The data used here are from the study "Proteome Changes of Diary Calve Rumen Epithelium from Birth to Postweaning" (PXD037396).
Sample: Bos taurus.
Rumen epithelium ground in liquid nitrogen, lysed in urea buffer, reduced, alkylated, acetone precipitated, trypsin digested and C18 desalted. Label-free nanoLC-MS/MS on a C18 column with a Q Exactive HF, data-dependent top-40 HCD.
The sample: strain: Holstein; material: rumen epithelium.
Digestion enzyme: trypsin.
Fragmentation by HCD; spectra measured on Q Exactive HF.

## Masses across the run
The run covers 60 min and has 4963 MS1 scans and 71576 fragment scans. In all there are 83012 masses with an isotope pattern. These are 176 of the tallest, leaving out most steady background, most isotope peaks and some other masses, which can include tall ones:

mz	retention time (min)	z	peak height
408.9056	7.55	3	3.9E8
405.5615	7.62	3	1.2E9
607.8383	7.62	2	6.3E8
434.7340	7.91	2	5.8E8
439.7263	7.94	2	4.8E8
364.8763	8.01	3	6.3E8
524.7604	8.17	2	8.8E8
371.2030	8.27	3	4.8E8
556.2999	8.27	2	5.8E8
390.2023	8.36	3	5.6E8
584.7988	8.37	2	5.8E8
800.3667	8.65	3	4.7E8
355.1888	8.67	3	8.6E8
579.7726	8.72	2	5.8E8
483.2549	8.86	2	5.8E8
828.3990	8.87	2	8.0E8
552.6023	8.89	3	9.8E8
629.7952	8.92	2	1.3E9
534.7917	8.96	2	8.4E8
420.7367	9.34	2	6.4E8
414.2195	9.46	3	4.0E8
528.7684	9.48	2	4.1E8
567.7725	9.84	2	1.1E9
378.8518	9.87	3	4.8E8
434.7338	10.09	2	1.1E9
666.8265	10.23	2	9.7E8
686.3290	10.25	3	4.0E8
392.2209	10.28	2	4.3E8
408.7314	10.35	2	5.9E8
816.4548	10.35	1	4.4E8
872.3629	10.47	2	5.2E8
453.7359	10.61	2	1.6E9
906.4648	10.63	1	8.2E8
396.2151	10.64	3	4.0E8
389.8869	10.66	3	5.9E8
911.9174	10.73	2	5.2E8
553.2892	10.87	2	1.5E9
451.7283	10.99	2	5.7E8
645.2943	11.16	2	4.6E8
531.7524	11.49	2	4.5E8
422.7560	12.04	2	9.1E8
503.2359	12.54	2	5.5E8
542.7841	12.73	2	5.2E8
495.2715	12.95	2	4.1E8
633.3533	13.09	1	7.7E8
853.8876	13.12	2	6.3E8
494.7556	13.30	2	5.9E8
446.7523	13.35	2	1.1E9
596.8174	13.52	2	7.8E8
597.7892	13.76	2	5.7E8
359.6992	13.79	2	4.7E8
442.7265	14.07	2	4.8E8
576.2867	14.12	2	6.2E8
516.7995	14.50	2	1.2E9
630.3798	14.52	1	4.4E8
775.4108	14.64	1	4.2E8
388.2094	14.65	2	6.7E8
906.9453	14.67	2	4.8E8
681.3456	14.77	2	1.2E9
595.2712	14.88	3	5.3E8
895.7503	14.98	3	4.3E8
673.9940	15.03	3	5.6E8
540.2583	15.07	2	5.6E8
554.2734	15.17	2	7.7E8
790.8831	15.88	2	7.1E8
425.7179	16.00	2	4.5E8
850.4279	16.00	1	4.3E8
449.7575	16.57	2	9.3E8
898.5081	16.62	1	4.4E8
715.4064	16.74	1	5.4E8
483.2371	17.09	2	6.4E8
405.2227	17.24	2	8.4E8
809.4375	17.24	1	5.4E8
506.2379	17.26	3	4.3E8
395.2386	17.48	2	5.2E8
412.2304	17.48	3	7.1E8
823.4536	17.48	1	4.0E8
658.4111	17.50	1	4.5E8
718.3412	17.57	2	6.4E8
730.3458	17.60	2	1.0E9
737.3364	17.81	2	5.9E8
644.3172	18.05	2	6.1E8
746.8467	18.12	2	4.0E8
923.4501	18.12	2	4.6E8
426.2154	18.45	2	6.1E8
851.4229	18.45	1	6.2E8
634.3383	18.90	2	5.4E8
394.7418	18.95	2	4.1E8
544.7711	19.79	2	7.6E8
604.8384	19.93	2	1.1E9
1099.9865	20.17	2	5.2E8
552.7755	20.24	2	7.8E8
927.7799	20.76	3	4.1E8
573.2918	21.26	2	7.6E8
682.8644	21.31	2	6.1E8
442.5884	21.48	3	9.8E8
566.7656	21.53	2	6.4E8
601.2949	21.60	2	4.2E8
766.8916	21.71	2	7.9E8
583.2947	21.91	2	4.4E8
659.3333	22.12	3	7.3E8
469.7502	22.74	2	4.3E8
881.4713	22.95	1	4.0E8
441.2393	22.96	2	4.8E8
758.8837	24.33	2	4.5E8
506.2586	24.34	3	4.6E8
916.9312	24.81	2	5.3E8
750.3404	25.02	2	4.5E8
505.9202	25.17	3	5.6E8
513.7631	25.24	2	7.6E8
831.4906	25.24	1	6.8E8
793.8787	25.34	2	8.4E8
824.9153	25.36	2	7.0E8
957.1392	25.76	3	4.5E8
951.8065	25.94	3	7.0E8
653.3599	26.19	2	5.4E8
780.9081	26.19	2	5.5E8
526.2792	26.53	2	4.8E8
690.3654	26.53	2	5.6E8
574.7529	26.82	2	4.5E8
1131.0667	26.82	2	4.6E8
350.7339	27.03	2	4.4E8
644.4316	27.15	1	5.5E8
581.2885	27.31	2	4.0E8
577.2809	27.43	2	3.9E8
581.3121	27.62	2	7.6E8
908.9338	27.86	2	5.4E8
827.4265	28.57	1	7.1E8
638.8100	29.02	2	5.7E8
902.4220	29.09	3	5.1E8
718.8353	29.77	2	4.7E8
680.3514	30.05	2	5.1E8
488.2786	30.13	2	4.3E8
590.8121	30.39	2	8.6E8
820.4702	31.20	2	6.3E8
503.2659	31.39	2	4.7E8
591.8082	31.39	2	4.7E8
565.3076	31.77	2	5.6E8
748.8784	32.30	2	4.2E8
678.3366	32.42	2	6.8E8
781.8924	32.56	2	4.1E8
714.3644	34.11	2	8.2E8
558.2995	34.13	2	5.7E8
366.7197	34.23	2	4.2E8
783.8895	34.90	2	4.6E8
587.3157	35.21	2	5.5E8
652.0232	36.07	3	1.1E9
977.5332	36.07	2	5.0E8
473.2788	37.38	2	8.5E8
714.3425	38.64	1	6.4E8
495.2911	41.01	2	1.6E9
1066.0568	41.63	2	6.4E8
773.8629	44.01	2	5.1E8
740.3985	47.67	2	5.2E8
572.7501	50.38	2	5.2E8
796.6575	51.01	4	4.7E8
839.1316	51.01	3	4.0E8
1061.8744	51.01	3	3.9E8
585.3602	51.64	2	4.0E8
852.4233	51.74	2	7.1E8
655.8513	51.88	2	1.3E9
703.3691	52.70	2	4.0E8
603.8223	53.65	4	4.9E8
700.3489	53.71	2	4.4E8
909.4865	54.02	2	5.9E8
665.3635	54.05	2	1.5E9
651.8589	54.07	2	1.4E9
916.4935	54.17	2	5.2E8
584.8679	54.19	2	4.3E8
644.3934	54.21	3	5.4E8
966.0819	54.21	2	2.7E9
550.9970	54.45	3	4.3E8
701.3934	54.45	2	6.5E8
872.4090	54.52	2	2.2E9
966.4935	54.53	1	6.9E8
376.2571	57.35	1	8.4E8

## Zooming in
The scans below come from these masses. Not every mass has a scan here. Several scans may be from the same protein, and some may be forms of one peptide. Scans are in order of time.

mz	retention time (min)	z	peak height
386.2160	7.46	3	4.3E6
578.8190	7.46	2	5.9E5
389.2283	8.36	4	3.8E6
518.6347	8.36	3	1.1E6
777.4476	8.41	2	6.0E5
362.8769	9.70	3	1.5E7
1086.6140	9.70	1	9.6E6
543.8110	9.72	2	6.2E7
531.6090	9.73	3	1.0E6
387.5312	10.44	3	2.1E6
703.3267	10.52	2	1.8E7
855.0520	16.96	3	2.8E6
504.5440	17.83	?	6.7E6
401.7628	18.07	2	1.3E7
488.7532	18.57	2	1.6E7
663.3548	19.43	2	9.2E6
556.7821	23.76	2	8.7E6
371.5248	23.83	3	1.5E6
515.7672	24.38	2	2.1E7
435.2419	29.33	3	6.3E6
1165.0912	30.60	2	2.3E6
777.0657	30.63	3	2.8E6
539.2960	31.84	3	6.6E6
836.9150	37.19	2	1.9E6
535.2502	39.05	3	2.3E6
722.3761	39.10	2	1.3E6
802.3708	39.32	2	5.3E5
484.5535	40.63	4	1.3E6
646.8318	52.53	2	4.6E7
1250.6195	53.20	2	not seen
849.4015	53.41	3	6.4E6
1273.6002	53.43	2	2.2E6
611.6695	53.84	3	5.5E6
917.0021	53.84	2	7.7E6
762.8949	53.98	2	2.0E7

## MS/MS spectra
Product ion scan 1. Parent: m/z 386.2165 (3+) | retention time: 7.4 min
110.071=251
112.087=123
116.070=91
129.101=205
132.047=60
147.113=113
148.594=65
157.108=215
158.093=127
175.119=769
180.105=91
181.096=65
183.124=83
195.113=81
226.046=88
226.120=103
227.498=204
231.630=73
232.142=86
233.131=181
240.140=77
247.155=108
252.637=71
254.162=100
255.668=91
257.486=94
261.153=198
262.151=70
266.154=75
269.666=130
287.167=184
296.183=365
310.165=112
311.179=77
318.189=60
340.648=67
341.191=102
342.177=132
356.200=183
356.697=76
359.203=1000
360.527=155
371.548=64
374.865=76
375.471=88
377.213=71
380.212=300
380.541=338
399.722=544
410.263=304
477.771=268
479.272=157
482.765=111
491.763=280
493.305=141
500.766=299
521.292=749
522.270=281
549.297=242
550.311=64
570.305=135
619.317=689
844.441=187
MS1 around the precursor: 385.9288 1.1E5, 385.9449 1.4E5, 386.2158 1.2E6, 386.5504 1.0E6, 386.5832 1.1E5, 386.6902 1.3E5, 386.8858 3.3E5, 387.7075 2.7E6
Annotation:
immonium R-NH3: 112.087
b2-NH3++: 148.594
b2++: 157.108
y1-NH3: 158.093
y1: 175.119
y3++: 180.105
internal-PQ: 226.120
internal-RP: 254.162
b4-NH3++: 261.153
y2: 262.151
b4++: 269.666
b2-NH3: 296.183
y5++: 310.165
b5++: 318.189
y3-H2O: 341.191
y3-NH3: 342.177
y3: 359.203
prec-H2O+++: 380.212
prec-NH3+++: 380.541
b6++: 399.722
b3: 410.263
internal-RPQP: 479.272
b8-H2O++: 482.765
b8++: 491.763
y8++: 500.766
b4-NH3: 521.292
y4: 522.270
y5: 619.317
y7: 844.441
ID: RRPQPYPSR (99%)
Protein: Thioredoxin-related transmembrane protein 1 (TMX1, Q0Z7W6)

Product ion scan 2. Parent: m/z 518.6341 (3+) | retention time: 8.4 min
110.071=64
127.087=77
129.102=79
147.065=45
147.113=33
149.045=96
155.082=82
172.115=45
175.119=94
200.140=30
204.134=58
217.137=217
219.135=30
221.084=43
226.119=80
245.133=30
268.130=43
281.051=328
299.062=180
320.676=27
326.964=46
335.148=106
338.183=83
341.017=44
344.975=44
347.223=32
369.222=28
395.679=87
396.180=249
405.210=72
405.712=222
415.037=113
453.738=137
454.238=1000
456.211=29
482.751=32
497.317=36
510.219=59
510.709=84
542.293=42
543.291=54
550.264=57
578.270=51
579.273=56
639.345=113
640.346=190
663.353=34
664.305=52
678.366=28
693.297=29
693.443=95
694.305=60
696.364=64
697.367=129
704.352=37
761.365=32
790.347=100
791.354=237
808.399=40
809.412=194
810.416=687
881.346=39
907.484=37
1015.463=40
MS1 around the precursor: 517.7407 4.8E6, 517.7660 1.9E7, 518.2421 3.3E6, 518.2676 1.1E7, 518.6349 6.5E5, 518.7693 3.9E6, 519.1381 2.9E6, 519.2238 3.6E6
Annotation:
immonium H: 110.071
y1: 175.119
y6++: 347.223
y3: 369.222
y4: 497.317
b7: 663.353
y6: 693.443
ID: KGHAAPTPTPVKPPR (90%)
Protein: Caveolae-associated protein 3 (CAVIN3, A4FV37)

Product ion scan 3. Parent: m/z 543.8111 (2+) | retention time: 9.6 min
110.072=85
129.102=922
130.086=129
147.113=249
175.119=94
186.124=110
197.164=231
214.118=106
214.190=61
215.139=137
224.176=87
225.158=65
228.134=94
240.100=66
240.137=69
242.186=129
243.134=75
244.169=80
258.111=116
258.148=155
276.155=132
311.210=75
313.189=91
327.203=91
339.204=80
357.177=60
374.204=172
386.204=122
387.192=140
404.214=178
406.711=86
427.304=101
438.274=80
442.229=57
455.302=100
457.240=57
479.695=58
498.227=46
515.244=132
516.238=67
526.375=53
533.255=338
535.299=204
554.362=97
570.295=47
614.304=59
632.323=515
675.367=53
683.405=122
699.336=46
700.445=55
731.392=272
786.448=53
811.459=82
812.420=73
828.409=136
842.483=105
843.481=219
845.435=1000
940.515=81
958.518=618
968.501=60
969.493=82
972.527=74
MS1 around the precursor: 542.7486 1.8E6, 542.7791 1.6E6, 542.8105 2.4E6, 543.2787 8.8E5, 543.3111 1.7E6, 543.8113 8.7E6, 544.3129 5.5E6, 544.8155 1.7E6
Annotation:
y1-H2O: 129.102
y1-NH3: 130.086
y1: 147.113
internal-NV-CO: 186.124
internal-NV: 214.118
a2: 214.190
b2-H2O: 224.176
b2-NH3: 225.158
internal-LN: 228.134
b2: 242.186
y2-H2O: 258.148
y2: 276.155
internal-NVV: 313.189
internal-LNV: 327.203
b3-NH3: 339.204
internal-VEQ: 357.177
y3-H2O: 386.204
y3: 404.214
a4: 427.304
b4-NH3: 438.274
internal-NVVE: 442.229
b4: 455.302
y4-H2O: 515.244
y4: 533.255
prec-NH3++: 535.299
b5: 554.362
y5: 632.323
b6: 683.405
y6: 731.392
b7: 811.459
y7-NH3: 828.409
y7: 845.435
b8: 940.515
y8: 958.518
ID: KLNVVEQEK (99%)
Protein: Alpha-enolase (ENO1, Q9XSJ4)

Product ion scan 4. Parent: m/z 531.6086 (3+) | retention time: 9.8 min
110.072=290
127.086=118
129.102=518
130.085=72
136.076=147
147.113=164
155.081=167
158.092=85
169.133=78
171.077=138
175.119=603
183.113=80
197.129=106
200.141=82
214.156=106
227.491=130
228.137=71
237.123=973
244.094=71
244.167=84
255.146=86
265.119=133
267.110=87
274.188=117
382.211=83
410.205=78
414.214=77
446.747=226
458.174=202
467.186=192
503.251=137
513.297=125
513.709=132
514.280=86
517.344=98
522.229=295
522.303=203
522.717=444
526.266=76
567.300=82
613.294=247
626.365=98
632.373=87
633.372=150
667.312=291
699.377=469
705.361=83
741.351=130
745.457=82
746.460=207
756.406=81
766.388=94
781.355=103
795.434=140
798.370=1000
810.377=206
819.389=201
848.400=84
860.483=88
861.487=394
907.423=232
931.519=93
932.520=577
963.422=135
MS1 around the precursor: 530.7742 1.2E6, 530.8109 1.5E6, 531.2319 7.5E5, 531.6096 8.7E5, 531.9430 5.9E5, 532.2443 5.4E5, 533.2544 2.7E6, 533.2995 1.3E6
Annotation:
immonium H: 110.072
b2-H2O: 155.081
y1-NH3: 158.092
y1: 175.119
y8++: 414.214
y5: 503.251
b7: 667.312
y7: 699.377
b8: 766.388
ID: TAAHSAQVQPVGEAAR (90%)
Protein: UPF0488 protein C8orf33 homolog (Q2KID8)

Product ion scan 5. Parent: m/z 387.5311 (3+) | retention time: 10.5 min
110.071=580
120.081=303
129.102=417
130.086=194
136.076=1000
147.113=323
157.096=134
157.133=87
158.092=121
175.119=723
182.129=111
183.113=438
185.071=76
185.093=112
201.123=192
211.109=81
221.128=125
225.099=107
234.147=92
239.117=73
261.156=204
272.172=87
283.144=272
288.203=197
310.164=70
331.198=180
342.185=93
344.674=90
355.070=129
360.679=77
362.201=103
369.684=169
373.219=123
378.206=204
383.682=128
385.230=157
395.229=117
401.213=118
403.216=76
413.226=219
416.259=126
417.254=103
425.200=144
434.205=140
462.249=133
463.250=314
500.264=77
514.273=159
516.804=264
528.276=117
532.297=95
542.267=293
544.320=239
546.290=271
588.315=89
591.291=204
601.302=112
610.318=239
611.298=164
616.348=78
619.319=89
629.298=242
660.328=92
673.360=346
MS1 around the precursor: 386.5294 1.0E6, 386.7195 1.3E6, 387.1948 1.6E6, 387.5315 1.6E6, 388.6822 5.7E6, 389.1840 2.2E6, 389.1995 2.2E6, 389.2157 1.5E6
Annotation:
immonium H: 110.071
b2-H2O++: 120.081
y1-H2O: 129.102
y1-NH3: 130.086
y1: 147.113
y3-NH3: 378.206
b6++: 383.682
y3: 395.229
b4: 514.273
y4: 532.297
b5-H2O: 611.298
b5: 629.298
ID: QKAWDHFTK (45%); SLNDPRDSQK picked at isotope +1 (10%)
More than one peptide fits the precursor and some of the fragments.
Protein: Ecto-NOX disulfide-thiol exchanger 2 (ENOX2, A0AAA9SL43), if the peptide is right

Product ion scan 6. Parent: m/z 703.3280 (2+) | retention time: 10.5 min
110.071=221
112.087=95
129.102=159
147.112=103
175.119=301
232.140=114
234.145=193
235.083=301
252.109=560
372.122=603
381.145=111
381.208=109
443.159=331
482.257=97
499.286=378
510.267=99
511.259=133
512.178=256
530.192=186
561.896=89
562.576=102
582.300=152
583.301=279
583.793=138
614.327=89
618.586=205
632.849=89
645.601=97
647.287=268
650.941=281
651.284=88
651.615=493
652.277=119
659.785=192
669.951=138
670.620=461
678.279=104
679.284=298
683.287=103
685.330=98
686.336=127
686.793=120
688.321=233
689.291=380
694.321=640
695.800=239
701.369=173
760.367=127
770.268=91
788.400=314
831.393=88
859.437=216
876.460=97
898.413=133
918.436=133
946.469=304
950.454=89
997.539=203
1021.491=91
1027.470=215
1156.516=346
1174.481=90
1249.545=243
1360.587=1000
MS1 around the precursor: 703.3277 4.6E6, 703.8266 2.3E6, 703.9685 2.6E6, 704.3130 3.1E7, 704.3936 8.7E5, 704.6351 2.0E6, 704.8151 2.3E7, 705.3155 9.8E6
Annotation: none
ID: unassigned

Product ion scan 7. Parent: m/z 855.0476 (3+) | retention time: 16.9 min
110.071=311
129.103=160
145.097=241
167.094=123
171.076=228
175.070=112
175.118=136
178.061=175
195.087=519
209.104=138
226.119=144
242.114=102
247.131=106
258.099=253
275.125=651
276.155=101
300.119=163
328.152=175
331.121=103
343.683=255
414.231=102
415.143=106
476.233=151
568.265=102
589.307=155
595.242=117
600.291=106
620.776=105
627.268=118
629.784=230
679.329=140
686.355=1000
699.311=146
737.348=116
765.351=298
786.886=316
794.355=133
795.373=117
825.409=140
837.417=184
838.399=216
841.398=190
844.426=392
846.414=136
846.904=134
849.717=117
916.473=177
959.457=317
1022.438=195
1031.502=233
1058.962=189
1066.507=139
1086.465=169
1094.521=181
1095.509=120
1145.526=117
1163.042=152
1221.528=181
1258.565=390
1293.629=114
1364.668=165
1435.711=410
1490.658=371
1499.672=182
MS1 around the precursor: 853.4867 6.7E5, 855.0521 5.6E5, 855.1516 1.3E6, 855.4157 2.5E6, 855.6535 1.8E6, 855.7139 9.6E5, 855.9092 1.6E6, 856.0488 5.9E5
Annotation:
y1-H2O: 129.103
y2: 276.155
b19++: 1086.465
y9: 1094.521
b10: 1221.528
ID: EKESC(+57.02)ASRLC(+57.02)ASSQDSDYPLEK picked at isotope +3 (35%); DSSGSEC(+57.02)PVC(+57.02)YEKFRELQGASR picked at isotope +1 (5%)
More than one peptide fits the precursor and some of the fragments.
Protein: Ecto-NOX disulfide-thiol exchanger 2 (ENOX2, A0AAA9SL43), if the peptide is right

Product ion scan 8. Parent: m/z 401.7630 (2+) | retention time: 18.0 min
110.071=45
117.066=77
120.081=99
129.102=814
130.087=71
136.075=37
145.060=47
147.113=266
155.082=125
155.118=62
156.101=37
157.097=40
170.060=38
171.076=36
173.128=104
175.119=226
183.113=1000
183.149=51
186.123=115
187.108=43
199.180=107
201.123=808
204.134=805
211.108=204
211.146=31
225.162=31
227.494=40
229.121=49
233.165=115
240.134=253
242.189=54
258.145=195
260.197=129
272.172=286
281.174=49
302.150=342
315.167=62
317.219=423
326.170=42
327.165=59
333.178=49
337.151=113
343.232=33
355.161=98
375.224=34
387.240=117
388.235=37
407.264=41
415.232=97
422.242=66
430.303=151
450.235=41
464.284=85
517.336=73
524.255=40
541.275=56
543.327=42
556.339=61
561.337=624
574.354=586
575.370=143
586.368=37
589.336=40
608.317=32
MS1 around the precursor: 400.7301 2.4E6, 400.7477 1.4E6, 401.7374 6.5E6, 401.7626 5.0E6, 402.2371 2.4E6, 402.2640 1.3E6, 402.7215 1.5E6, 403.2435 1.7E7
Annotation:
immonium F: 120.081
y1-H2O: 129.102
y1-NH3: 130.087
y1: 147.113
b2-NH3: 225.162
b2: 242.189
y2: 260.197
b5++: 272.172
y5++: 281.174
y3: 407.264
y4: 464.284
b5: 543.327
y5: 561.337
ID: LKPGFLK (60%)
Protein: Glutathione S-transferase Mu 1 (GSTM1, Q9N0V4), if the peptide is right

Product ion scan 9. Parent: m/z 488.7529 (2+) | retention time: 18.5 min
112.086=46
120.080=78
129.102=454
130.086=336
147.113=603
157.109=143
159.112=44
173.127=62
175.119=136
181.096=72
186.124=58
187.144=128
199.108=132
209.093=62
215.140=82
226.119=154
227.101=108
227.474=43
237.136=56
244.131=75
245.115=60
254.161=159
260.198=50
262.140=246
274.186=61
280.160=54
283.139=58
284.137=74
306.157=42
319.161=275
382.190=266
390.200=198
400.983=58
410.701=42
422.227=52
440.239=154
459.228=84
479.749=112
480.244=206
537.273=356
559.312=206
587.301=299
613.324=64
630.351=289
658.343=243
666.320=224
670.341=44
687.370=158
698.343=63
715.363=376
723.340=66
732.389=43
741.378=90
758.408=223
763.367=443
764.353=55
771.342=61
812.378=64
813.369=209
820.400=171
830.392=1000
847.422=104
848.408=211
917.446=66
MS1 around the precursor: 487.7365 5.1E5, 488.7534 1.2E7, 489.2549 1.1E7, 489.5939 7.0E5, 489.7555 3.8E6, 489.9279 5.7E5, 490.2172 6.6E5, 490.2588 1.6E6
Annotation:
immonium R-NH3: 112.086
immonium F: 120.080
y1-H2O: 129.102
y1-NH3: 130.086
y1: 147.113
b2-NH3: 237.136
y2-H2O: 244.131
y2-NH3: 245.115
b2: 254.161
y2: 262.140
internal-PW: 284.137
y3: 319.161
y4: 390.200
y7++: 410.701
b3-H2O: 422.227
b3: 440.239
prec-H2O++: 479.749
prec-NH3++: 480.244
y5: 537.273
a4: 559.312
b4: 587.301
a5: 630.351
b5: 658.343
a6: 687.370
b6-NH3: 698.343
b6: 715.363
y6: 723.340
b7-H2O: 812.378
b7-NH3: 813.369
y7: 820.400
b7: 830.392
ID: RPWFAGDK (99%)
Protein: Glutathione S-transferase Mu 1 (GSTM1, Q9N0V4)

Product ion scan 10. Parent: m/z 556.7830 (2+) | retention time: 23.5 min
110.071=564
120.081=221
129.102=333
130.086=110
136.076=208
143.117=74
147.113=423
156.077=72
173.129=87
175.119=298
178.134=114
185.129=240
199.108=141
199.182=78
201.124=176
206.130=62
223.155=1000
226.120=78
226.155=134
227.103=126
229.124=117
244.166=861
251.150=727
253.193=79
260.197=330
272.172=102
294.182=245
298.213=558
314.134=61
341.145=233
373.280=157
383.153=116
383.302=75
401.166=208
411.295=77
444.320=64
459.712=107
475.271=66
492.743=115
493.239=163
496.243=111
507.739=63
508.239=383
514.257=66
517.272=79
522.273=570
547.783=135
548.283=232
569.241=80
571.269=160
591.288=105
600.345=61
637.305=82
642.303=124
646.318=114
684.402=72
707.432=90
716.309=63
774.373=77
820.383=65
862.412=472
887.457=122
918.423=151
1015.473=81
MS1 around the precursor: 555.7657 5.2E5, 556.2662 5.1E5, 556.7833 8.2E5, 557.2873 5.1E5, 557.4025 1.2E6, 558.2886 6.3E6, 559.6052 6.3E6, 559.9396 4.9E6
Annotation:
immonium H: 110.071
immonium F: 120.081
y1-H2O: 129.102
y1-NH3: 130.086
y1: 147.113
a2: 223.155
b2: 251.150
y2: 294.182
internal-PQD: 341.145
y4: 522.273
internal-PQDPM: 569.241
b5: 591.288
y5: 637.305
internal-PQDPMF: 716.309
y7: 862.412
ID: HLPQDPMFK (99%)
Protein: Citrate synthase, mitochondrial (CS, Q29RK1)

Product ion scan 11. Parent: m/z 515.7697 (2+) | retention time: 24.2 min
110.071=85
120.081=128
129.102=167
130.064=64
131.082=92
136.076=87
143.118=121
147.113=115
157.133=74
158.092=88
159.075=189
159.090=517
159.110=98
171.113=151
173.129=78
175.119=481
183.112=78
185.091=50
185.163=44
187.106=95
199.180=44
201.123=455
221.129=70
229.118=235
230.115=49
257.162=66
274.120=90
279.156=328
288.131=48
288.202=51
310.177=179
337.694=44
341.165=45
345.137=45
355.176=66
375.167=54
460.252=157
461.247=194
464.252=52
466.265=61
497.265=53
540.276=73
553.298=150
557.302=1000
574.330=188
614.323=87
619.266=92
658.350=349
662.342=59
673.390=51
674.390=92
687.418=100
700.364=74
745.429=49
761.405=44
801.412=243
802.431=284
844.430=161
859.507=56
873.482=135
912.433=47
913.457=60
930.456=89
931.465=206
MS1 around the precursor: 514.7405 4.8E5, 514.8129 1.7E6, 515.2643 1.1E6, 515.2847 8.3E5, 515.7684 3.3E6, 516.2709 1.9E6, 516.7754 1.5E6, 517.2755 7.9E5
Annotation:
y1-NH3: 158.092
immonium W: 159.090
a2: 159.110
y1: 175.119
b2: 187.106
internal-SW: 274.120
y5++: 279.156
internal-WT: 288.131
b3-H2O: 355.176
internal-SWT: 375.167
y4: 460.252
y5-NH3: 540.276
y5: 557.302
y6: 658.350
y7: 844.430
y8-H2O: 913.457
y8: 931.465
ID: VSWTPPTSR (99%)
Protein: Tenascin XB (TNXB, A0AAA9RSG2)
Probably mixed in: VETFSGVYK (2+, m/z 515.26): y1 147.113, b2 229.118, y2 310.177, y4 466.265, y5 553.298, y6 700.364, y7 801.412, y8 930.456

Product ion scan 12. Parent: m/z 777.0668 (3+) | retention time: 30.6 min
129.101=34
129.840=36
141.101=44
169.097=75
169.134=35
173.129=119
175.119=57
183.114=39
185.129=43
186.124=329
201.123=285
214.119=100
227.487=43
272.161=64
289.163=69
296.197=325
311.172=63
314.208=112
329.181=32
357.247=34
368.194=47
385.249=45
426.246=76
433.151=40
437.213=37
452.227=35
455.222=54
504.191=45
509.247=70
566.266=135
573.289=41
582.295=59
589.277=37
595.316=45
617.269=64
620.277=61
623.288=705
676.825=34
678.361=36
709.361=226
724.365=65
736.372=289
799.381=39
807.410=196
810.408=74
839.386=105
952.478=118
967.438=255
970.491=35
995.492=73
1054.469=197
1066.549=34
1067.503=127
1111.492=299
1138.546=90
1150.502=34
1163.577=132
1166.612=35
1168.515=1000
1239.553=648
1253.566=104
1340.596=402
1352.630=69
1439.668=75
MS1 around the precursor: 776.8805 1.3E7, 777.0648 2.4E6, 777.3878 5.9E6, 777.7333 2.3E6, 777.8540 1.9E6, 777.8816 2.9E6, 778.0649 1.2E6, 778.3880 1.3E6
Annotation:
y1: 175.119
y4: 426.246
y12-H2O++: 573.289
y12++: 582.295
y7: 709.361
y8: 810.408
b11-H2O: 952.478
b11: 970.491
y10: 995.492
y12: 1163.577
b13: 1166.612
ID: LGPVSAEGTTGPVPAGQTPGEPGPR (90%)
Protein: Tenascin XB (TNXB, A0AAA9RSG2)
Probably mixed in: ISIAGGSC(+57.02)AIGGGYGGR (2+, m/z 776.88): b2 201.123, y3 289.163, b3 314.208, y4 452.227, y5 509.247, y6 566.266, y7 623.288, y8 736.372, y9 807.410, y10 967.438, y11 1054.469, y12 1111.492, y13 1168.515, y14 1239.553, y15 1352.630, y16 1439.668

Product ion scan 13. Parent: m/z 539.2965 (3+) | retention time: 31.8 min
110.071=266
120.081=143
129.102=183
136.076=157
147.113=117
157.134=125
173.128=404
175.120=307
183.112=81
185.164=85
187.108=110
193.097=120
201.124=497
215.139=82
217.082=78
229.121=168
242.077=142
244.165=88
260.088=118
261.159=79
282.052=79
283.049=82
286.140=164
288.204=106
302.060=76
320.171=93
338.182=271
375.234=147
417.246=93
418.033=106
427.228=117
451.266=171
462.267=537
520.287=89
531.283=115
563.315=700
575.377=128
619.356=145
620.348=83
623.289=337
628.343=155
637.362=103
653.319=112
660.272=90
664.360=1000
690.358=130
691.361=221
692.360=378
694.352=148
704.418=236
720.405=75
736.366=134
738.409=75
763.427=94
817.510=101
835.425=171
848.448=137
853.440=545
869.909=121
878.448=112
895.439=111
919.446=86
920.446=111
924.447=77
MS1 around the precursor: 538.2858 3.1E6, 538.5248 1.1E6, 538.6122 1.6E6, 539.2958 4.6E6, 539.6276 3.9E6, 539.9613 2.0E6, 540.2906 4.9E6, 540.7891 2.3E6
Annotation:
immonium H: 110.071
a2: 173.128
y1: 175.120
b2-H2O: 183.112
internal-SV: 187.108
b2: 201.124
internal-TD: 217.082
y2: 288.204
b3-H2O: 320.171
b3: 338.182
y3: 375.234
b8++: 427.228
b4: 451.266
y4: 462.267
b5-H2O: 520.287
y10-NH3++: 531.283
y5: 563.315
b6-H2O: 619.356
b6: 637.362
y6: 664.360
b7-H2O: 720.405
b7: 738.409
y7: 763.427
b8-H2O: 835.425
b8: 853.440
y8: 878.448
ID: LSHLSVTDVTTSSLR (99%)
Protein: Tenascin XB (TNXB, A0AAA9RSG2)

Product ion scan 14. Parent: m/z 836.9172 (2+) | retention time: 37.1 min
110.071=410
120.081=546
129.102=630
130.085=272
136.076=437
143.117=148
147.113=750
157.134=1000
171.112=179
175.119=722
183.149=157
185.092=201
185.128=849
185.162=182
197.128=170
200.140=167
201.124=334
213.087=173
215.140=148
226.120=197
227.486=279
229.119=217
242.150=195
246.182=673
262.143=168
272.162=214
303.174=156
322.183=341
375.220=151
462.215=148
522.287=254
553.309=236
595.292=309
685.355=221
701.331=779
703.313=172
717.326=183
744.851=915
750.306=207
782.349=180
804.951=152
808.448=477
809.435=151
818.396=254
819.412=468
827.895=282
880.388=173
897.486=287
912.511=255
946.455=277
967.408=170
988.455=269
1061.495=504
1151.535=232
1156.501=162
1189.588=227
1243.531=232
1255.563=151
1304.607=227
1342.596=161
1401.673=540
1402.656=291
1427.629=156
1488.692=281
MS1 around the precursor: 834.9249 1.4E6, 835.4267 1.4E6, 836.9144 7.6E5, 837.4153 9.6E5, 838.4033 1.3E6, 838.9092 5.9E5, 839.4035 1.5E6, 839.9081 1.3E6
Annotation:
immonium F: 120.081
y1-H2O: 129.102
y1-NH3: 130.085
immonium Y: 136.076
y1: 147.113
a2: 157.134
internal-SP: 185.092
b2: 185.128
internal-IS: 201.124
internal-PD: 213.087
internal-EV: 229.119
y2: 246.182
b3: 272.162
y3: 375.220
y4: 522.287
y9++: 595.292
y5: 685.355
y11++: 701.331
y12++: 744.851
prec-H2O++: 827.895
y7: 946.455
b9: 988.455
y8: 1061.495
b10: 1151.535
y9: 1189.588
y10: 1304.607
y11: 1401.673
b12: 1427.629
y12: 1488.692
ID: AISPDKDNFYFEVK (99%)
Protein: NAD(P) transhydrogenase, mitochondrial (NNT, P11024)

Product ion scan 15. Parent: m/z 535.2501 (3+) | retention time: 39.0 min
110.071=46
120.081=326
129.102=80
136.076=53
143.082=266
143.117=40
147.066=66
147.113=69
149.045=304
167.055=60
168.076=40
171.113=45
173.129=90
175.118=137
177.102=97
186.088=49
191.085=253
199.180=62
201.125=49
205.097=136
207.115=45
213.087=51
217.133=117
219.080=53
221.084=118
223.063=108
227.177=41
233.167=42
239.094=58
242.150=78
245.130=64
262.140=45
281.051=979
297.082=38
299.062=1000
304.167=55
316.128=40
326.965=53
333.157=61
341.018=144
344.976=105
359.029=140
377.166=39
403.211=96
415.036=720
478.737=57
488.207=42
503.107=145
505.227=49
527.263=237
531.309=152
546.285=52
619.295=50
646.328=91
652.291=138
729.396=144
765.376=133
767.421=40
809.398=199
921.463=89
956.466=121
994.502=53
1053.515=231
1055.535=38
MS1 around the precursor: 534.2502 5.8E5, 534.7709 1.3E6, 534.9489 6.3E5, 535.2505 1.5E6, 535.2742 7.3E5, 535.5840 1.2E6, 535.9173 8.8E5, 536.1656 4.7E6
Annotation:
immonium F: 120.081
immonium Y: 136.076
y1: 175.118
a2: 191.085
b2: 219.080
internal-QGF: 333.157
y3: 403.211
y7++: 478.737
y8++: 527.263
y4: 531.309
y5: 646.328
y6: 809.398
y7: 956.466
y8: 1053.515
ID: SMQGFPFYDKPMR (99%)
Protein: U1 small nuclear ribonucleoprotein A (SNRPA, Q2KIR1)
Probably mixed in: FGVLFQDDK (2+, m/z 534.77): y1 147.113, b2 205.097, y2 262.140, b3 304.167, y3 377.166, y4 505.227, y5 652.291, y6 765.376, y8 921.463

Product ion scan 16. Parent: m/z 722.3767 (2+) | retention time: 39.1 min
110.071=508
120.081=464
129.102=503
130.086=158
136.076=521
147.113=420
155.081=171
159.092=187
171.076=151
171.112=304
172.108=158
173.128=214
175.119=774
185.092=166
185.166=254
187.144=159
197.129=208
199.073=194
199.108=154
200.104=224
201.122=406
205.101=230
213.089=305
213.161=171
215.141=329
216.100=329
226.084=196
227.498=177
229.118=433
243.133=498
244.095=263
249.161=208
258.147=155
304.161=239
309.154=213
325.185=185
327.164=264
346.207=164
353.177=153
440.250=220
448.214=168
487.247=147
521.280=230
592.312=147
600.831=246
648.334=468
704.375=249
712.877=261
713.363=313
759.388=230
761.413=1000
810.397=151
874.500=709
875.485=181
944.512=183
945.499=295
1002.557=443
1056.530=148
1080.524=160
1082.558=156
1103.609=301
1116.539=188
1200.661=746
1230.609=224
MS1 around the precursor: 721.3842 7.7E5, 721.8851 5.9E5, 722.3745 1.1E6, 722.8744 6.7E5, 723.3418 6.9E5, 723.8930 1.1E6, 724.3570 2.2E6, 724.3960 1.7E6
Annotation:
y1: 175.119
a2: 216.100
b2-H2O: 226.084
b2: 244.095
internal-PTQ-H2O: 309.154
internal-PTQ: 327.164
internal-PTQI: 440.250
y4: 448.214
y11-NH3++: 592.312
y11++: 600.831
y6: 648.334
prec-H2O++: 713.363
y7: 761.413
y8: 874.500
y9: 1002.557
y10: 1103.609
y11: 1200.661
ID: NEPTQILSLTGDR (99%)
Protein: Nucleoporin 43 (NUP43, A0AAA9S719)

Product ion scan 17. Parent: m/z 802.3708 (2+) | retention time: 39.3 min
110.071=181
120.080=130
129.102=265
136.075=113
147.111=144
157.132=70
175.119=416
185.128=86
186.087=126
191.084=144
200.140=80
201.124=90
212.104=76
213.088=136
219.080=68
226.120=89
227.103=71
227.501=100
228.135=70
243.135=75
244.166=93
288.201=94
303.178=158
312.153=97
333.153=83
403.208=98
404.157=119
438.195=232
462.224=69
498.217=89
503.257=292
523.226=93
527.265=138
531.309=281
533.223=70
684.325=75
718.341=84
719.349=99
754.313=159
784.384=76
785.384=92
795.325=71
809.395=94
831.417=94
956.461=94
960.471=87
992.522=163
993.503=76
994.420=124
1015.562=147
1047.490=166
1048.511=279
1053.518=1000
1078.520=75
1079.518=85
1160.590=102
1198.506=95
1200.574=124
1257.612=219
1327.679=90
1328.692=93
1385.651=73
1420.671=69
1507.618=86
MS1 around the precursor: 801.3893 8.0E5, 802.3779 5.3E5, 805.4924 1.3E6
The same neutral mass as scan 15, at another charge and at about the same time. The peaks in common include scan 15's b2, y1, y3, y4, y6, y7, y8 and y8++.
Annotation:
immonium F: 120.080
immonium Y: 136.075
y1: 175.119
a2: 191.084
b2: 219.080
internal-QGF: 333.153
y3: 403.208
b4: 404.157
y8++: 527.265
y4: 531.309
b5-H2O: 533.223
y11-H2O++: 684.325
y6: 809.395
y7: 956.461
y8: 1053.518
y9: 1200.574
y10: 1257.612
y11: 1385.651
ID: SMQGFPFYDKPMR (99%)
Protein: U1 small nuclear ribonucleoprotein A (SNRPA, Q2KIR1)

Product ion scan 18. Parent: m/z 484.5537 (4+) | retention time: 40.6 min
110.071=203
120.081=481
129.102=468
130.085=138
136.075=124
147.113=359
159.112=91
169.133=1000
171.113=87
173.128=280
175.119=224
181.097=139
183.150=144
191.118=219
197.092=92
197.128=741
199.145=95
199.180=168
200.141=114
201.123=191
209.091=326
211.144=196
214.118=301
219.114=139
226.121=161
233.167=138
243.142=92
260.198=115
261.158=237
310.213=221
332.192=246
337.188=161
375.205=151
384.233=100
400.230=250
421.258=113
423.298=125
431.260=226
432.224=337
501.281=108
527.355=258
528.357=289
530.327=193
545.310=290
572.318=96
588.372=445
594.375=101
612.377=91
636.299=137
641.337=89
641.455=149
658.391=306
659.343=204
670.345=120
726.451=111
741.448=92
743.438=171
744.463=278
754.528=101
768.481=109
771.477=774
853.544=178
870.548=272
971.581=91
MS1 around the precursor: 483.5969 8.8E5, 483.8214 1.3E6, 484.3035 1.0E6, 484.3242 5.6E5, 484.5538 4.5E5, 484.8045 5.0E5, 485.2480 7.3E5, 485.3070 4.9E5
Annotation:
immonium F: 120.081
y1-H2O: 129.102
y1-NH3: 130.085
y1: 147.113
a2: 200.141
y2-H2O: 243.142
y2: 261.158
y3: 332.192
b3: 384.233
y4: 431.260
y5: 530.327
b5: 594.375
b6: 741.448
b13-NH3++: 744.463
y8: 853.544
ID: NLRPLFVNKPLIVVANK (99%)
Protein: Nucleolar GTP-binding protein 1 (GTPBP4, A0AAA9T915)

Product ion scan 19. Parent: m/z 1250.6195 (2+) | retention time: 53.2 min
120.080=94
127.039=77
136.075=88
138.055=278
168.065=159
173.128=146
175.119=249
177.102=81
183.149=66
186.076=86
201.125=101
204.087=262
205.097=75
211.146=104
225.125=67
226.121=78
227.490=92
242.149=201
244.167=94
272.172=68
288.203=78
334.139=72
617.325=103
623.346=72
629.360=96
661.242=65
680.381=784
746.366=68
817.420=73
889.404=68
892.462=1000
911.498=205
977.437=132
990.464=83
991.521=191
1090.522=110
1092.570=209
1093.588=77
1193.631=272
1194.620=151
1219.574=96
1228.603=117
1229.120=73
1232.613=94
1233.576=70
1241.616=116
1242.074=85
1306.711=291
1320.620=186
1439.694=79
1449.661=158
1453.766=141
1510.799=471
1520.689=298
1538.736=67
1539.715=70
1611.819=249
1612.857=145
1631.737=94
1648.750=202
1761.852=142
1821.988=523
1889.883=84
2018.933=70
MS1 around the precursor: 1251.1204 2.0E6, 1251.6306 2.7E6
Annotation:
immonium F: 120.080
internal-TV-CO: 173.128
y1: 175.119
a2: 177.102
internal-TV: 201.125
b2: 205.097
y2: 288.203
b3: 334.139
b6-H2O: 661.242
y6: 680.381
b8: 889.404
y8: 892.462
y17++: 911.498
y9: 991.521
y10: 1092.570
y11: 1193.631
prec-H2O++: 1241.616
y12: 1306.711
y13: 1453.766
y14: 1510.799
y17: 1821.988
ID: GFEESEPLTGFLTTVPDGPTHLR (99%)
Protein: Tenascin XB (TNXB, A0AAA9RSG2)

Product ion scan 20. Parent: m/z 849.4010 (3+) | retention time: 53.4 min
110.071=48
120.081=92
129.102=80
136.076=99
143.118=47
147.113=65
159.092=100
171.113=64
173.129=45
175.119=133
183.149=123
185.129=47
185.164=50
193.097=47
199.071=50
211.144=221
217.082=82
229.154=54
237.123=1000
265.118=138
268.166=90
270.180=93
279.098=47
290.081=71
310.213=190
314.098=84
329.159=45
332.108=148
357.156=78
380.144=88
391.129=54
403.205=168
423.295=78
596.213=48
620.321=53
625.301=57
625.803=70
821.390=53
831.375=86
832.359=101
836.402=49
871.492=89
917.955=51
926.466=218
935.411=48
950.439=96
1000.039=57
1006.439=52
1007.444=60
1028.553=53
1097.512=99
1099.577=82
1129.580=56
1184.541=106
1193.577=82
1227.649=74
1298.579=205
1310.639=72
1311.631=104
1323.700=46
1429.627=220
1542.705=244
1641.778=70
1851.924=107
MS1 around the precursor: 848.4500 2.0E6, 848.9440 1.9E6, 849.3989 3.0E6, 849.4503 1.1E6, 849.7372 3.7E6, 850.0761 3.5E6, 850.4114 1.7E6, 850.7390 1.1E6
Annotation:
immonium F: 120.081
y1-H2O: 129.102
immonium Y: 136.076
y1: 147.113
internal-PL-CO: 183.149
internal-DT-H2O: 199.071
internal-PL: 211.144
internal-DT: 217.082
a2: 237.123
b2: 265.118
internal-YD: 279.098
internal-VPL: 310.213
internal-DTD-H2O: 314.098
internal-DTD: 332.108
b3: 380.144
internal-PLVL: 423.295
b5: 596.213
y5: 620.321
y14++: 821.390
y7: 836.402
y16-NH3++: 917.955
y16++: 926.466
y8: 950.439
y9: 1097.512
b10-H2O: 1099.577
y10: 1184.541
y11: 1298.579
y12: 1429.627
y13: 1542.705
y14: 1641.778
y16: 1851.924
ID: TYDTDVPLVLMNSFNTDEDTKK (99%)
Protein: UTP--glucose-1-phosphate uridylyltransferase (UGP2, Q07130)

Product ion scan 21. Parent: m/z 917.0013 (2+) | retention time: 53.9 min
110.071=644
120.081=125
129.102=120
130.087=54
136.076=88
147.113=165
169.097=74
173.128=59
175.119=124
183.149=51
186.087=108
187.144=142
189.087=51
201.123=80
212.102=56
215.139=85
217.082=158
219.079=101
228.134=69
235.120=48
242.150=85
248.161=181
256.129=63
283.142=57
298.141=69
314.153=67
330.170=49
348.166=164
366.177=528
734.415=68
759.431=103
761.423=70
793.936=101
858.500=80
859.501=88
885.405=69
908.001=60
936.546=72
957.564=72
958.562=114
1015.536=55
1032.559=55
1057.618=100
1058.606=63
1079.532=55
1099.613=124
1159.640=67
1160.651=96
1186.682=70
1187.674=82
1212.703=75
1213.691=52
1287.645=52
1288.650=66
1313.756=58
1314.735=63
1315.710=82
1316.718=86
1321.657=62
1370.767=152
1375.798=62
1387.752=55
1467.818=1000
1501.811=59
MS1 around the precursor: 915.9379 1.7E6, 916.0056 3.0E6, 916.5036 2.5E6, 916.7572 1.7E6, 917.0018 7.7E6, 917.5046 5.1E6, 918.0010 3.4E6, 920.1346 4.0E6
Annotation:
immonium H: 110.071
immonium Y: 136.076
y1: 175.119
internal-TL-CO: 187.144
a2: 201.123
internal-TL: 215.139
internal-HP: 235.120
internal-PGT: 256.129
b3-H2O: 348.166
b3: 366.177
y13++: 734.415
y14-H2O++: 793.936
prec-H2O++: 908.001
y8: 936.546
y9: 1099.613
y10: 1212.703
y11: 1313.756
y12: 1370.767
y13: 1467.818
ID: DLHPGTLYTLTLYGLR (99%)
Protein: Tenascin XB (TNXB, A0AAA9RSG2)

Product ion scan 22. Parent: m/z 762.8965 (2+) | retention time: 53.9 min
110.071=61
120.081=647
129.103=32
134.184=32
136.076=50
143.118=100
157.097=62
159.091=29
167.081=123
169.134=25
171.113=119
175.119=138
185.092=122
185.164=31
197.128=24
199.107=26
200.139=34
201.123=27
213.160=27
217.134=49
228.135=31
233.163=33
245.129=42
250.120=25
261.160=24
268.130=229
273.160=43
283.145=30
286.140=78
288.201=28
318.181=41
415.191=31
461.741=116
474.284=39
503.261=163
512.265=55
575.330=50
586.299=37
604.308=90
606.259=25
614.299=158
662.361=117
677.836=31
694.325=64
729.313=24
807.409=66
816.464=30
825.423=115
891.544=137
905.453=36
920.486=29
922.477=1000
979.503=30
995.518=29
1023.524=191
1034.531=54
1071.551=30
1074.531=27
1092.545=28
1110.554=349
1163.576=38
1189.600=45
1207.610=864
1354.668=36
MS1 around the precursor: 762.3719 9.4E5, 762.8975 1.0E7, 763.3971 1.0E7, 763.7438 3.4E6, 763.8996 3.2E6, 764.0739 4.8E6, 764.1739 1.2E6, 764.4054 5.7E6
Annotation:
immonium F: 120.081
immonium Y: 136.076
a2: 143.118
internal-PS-CO: 157.097
immonium W: 159.091
internal-PS-H2O: 167.081
b2: 171.113
y1: 175.119
internal-PS: 185.092
internal-TP: 199.107
internal-FP-CO: 217.134
internal-LF-CO: 233.163
internal-FP: 245.129
internal-LF: 261.160
internal-PST-H2O: 268.130
internal-PST: 286.140
y2: 288.201
b3: 318.181
y7++: 461.741
y3: 474.284
y8-H2O++: 503.261
y8++: 512.265
y4: 575.330
y10++: 604.308
y5: 662.361
y11++: 677.836
y6-H2O: 807.409
y6: 825.423
y7-NH3: 905.453
y7: 922.477
y8: 1023.524
y9-H2O: 1092.545
y9: 1110.554
y10-H2O: 1189.600
y10: 1207.610
y11: 1354.668
ID: GLFPSTPYSTWLR (99%)
Protein: Tenascin XB (TNXB, A0AAA9RSG2)

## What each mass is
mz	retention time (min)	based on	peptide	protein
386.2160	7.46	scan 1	RRPQPYPSR	TMX1
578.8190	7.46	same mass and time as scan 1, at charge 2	RRPQPYPSR	TMX1
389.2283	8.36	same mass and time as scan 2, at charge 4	KGHAAPTPTPVKPPR	CAVIN3
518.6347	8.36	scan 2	KGHAAPTPTPVKPPR	CAVIN3
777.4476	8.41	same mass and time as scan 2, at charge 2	KGHAAPTPTPVKPPR	CAVIN3
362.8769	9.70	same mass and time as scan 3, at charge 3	KLNVVEQEK	ENO1
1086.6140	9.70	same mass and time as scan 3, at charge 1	KLNVVEQEK	ENO1
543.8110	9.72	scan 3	KLNVVEQEK	ENO1
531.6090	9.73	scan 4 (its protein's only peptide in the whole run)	TAAHSAQVQPVGEAAR	UPF0488 protein C8orf33 homolog (Q2KID8) (rests on one peptide)
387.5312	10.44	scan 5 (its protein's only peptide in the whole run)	QKAWDHFTK (only a guess)	ENOX2, if the peptide is right (rests on one peptide)
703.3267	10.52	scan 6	unassigned	-
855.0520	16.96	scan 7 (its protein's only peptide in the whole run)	EKESC(+57.02)ASRLC(+57.02)ASSQDSDYPLEK picked at isotope +3 (only a guess)	ENOX2, if the peptide is right (rests on one peptide)
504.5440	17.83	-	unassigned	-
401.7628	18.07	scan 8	LKPGFLK (uncertain)	GSTM1, if the peptide is right
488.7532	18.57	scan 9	RPWFAGDK	GSTM1
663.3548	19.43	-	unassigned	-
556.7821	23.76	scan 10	HLPQDPMFK	CS
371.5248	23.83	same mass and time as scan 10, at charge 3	HLPQDPMFK	CS
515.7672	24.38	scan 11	VSWTPPTSR	TNXB
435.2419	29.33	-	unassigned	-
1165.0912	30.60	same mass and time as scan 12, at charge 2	LGPVSAEGTTGPVPAGQTPGEPGPR	TNXB
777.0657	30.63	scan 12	LGPVSAEGTTGPVPAGQTPGEPGPR	TNXB
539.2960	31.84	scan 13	LSHLSVTDVTTSSLR	TNXB
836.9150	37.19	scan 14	AISPDKDNFYFEVK	NNT
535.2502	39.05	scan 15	SMQGFPFYDKPMR	SNRPA
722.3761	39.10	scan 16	NEPTQILSLTGDR	NUP43
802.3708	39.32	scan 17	SMQGFPFYDKPMR	SNRPA
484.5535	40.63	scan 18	NLRPLFVNKPLIVVANK	GTPBP4
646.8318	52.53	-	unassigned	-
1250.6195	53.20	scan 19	GFEESEPLTGFLTTVPDGPTHLR	TNXB
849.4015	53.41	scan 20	TYDTDVPLVLMNSFNTDEDTKK	UGP2
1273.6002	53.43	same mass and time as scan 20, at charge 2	TYDTDVPLVLMNSFNTDEDTKK	UGP2
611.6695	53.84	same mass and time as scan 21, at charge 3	DLHPGTLYTLTLYGLR	TNXB
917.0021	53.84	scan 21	DLHPGTLYTLTLYGLR	TNXB
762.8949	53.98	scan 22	GLFPSTPYSTWLR	TNXB

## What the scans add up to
- Scans 11, 12, 13, 19, 21 and 22: 6 peptides of Tenascin XB (TNXB, A0AAA9RSG2). These scans cover residues 3763-3802, 3852-3867, 3904-3912, 3958-3980 and 4118-4130 of its 4372 residues.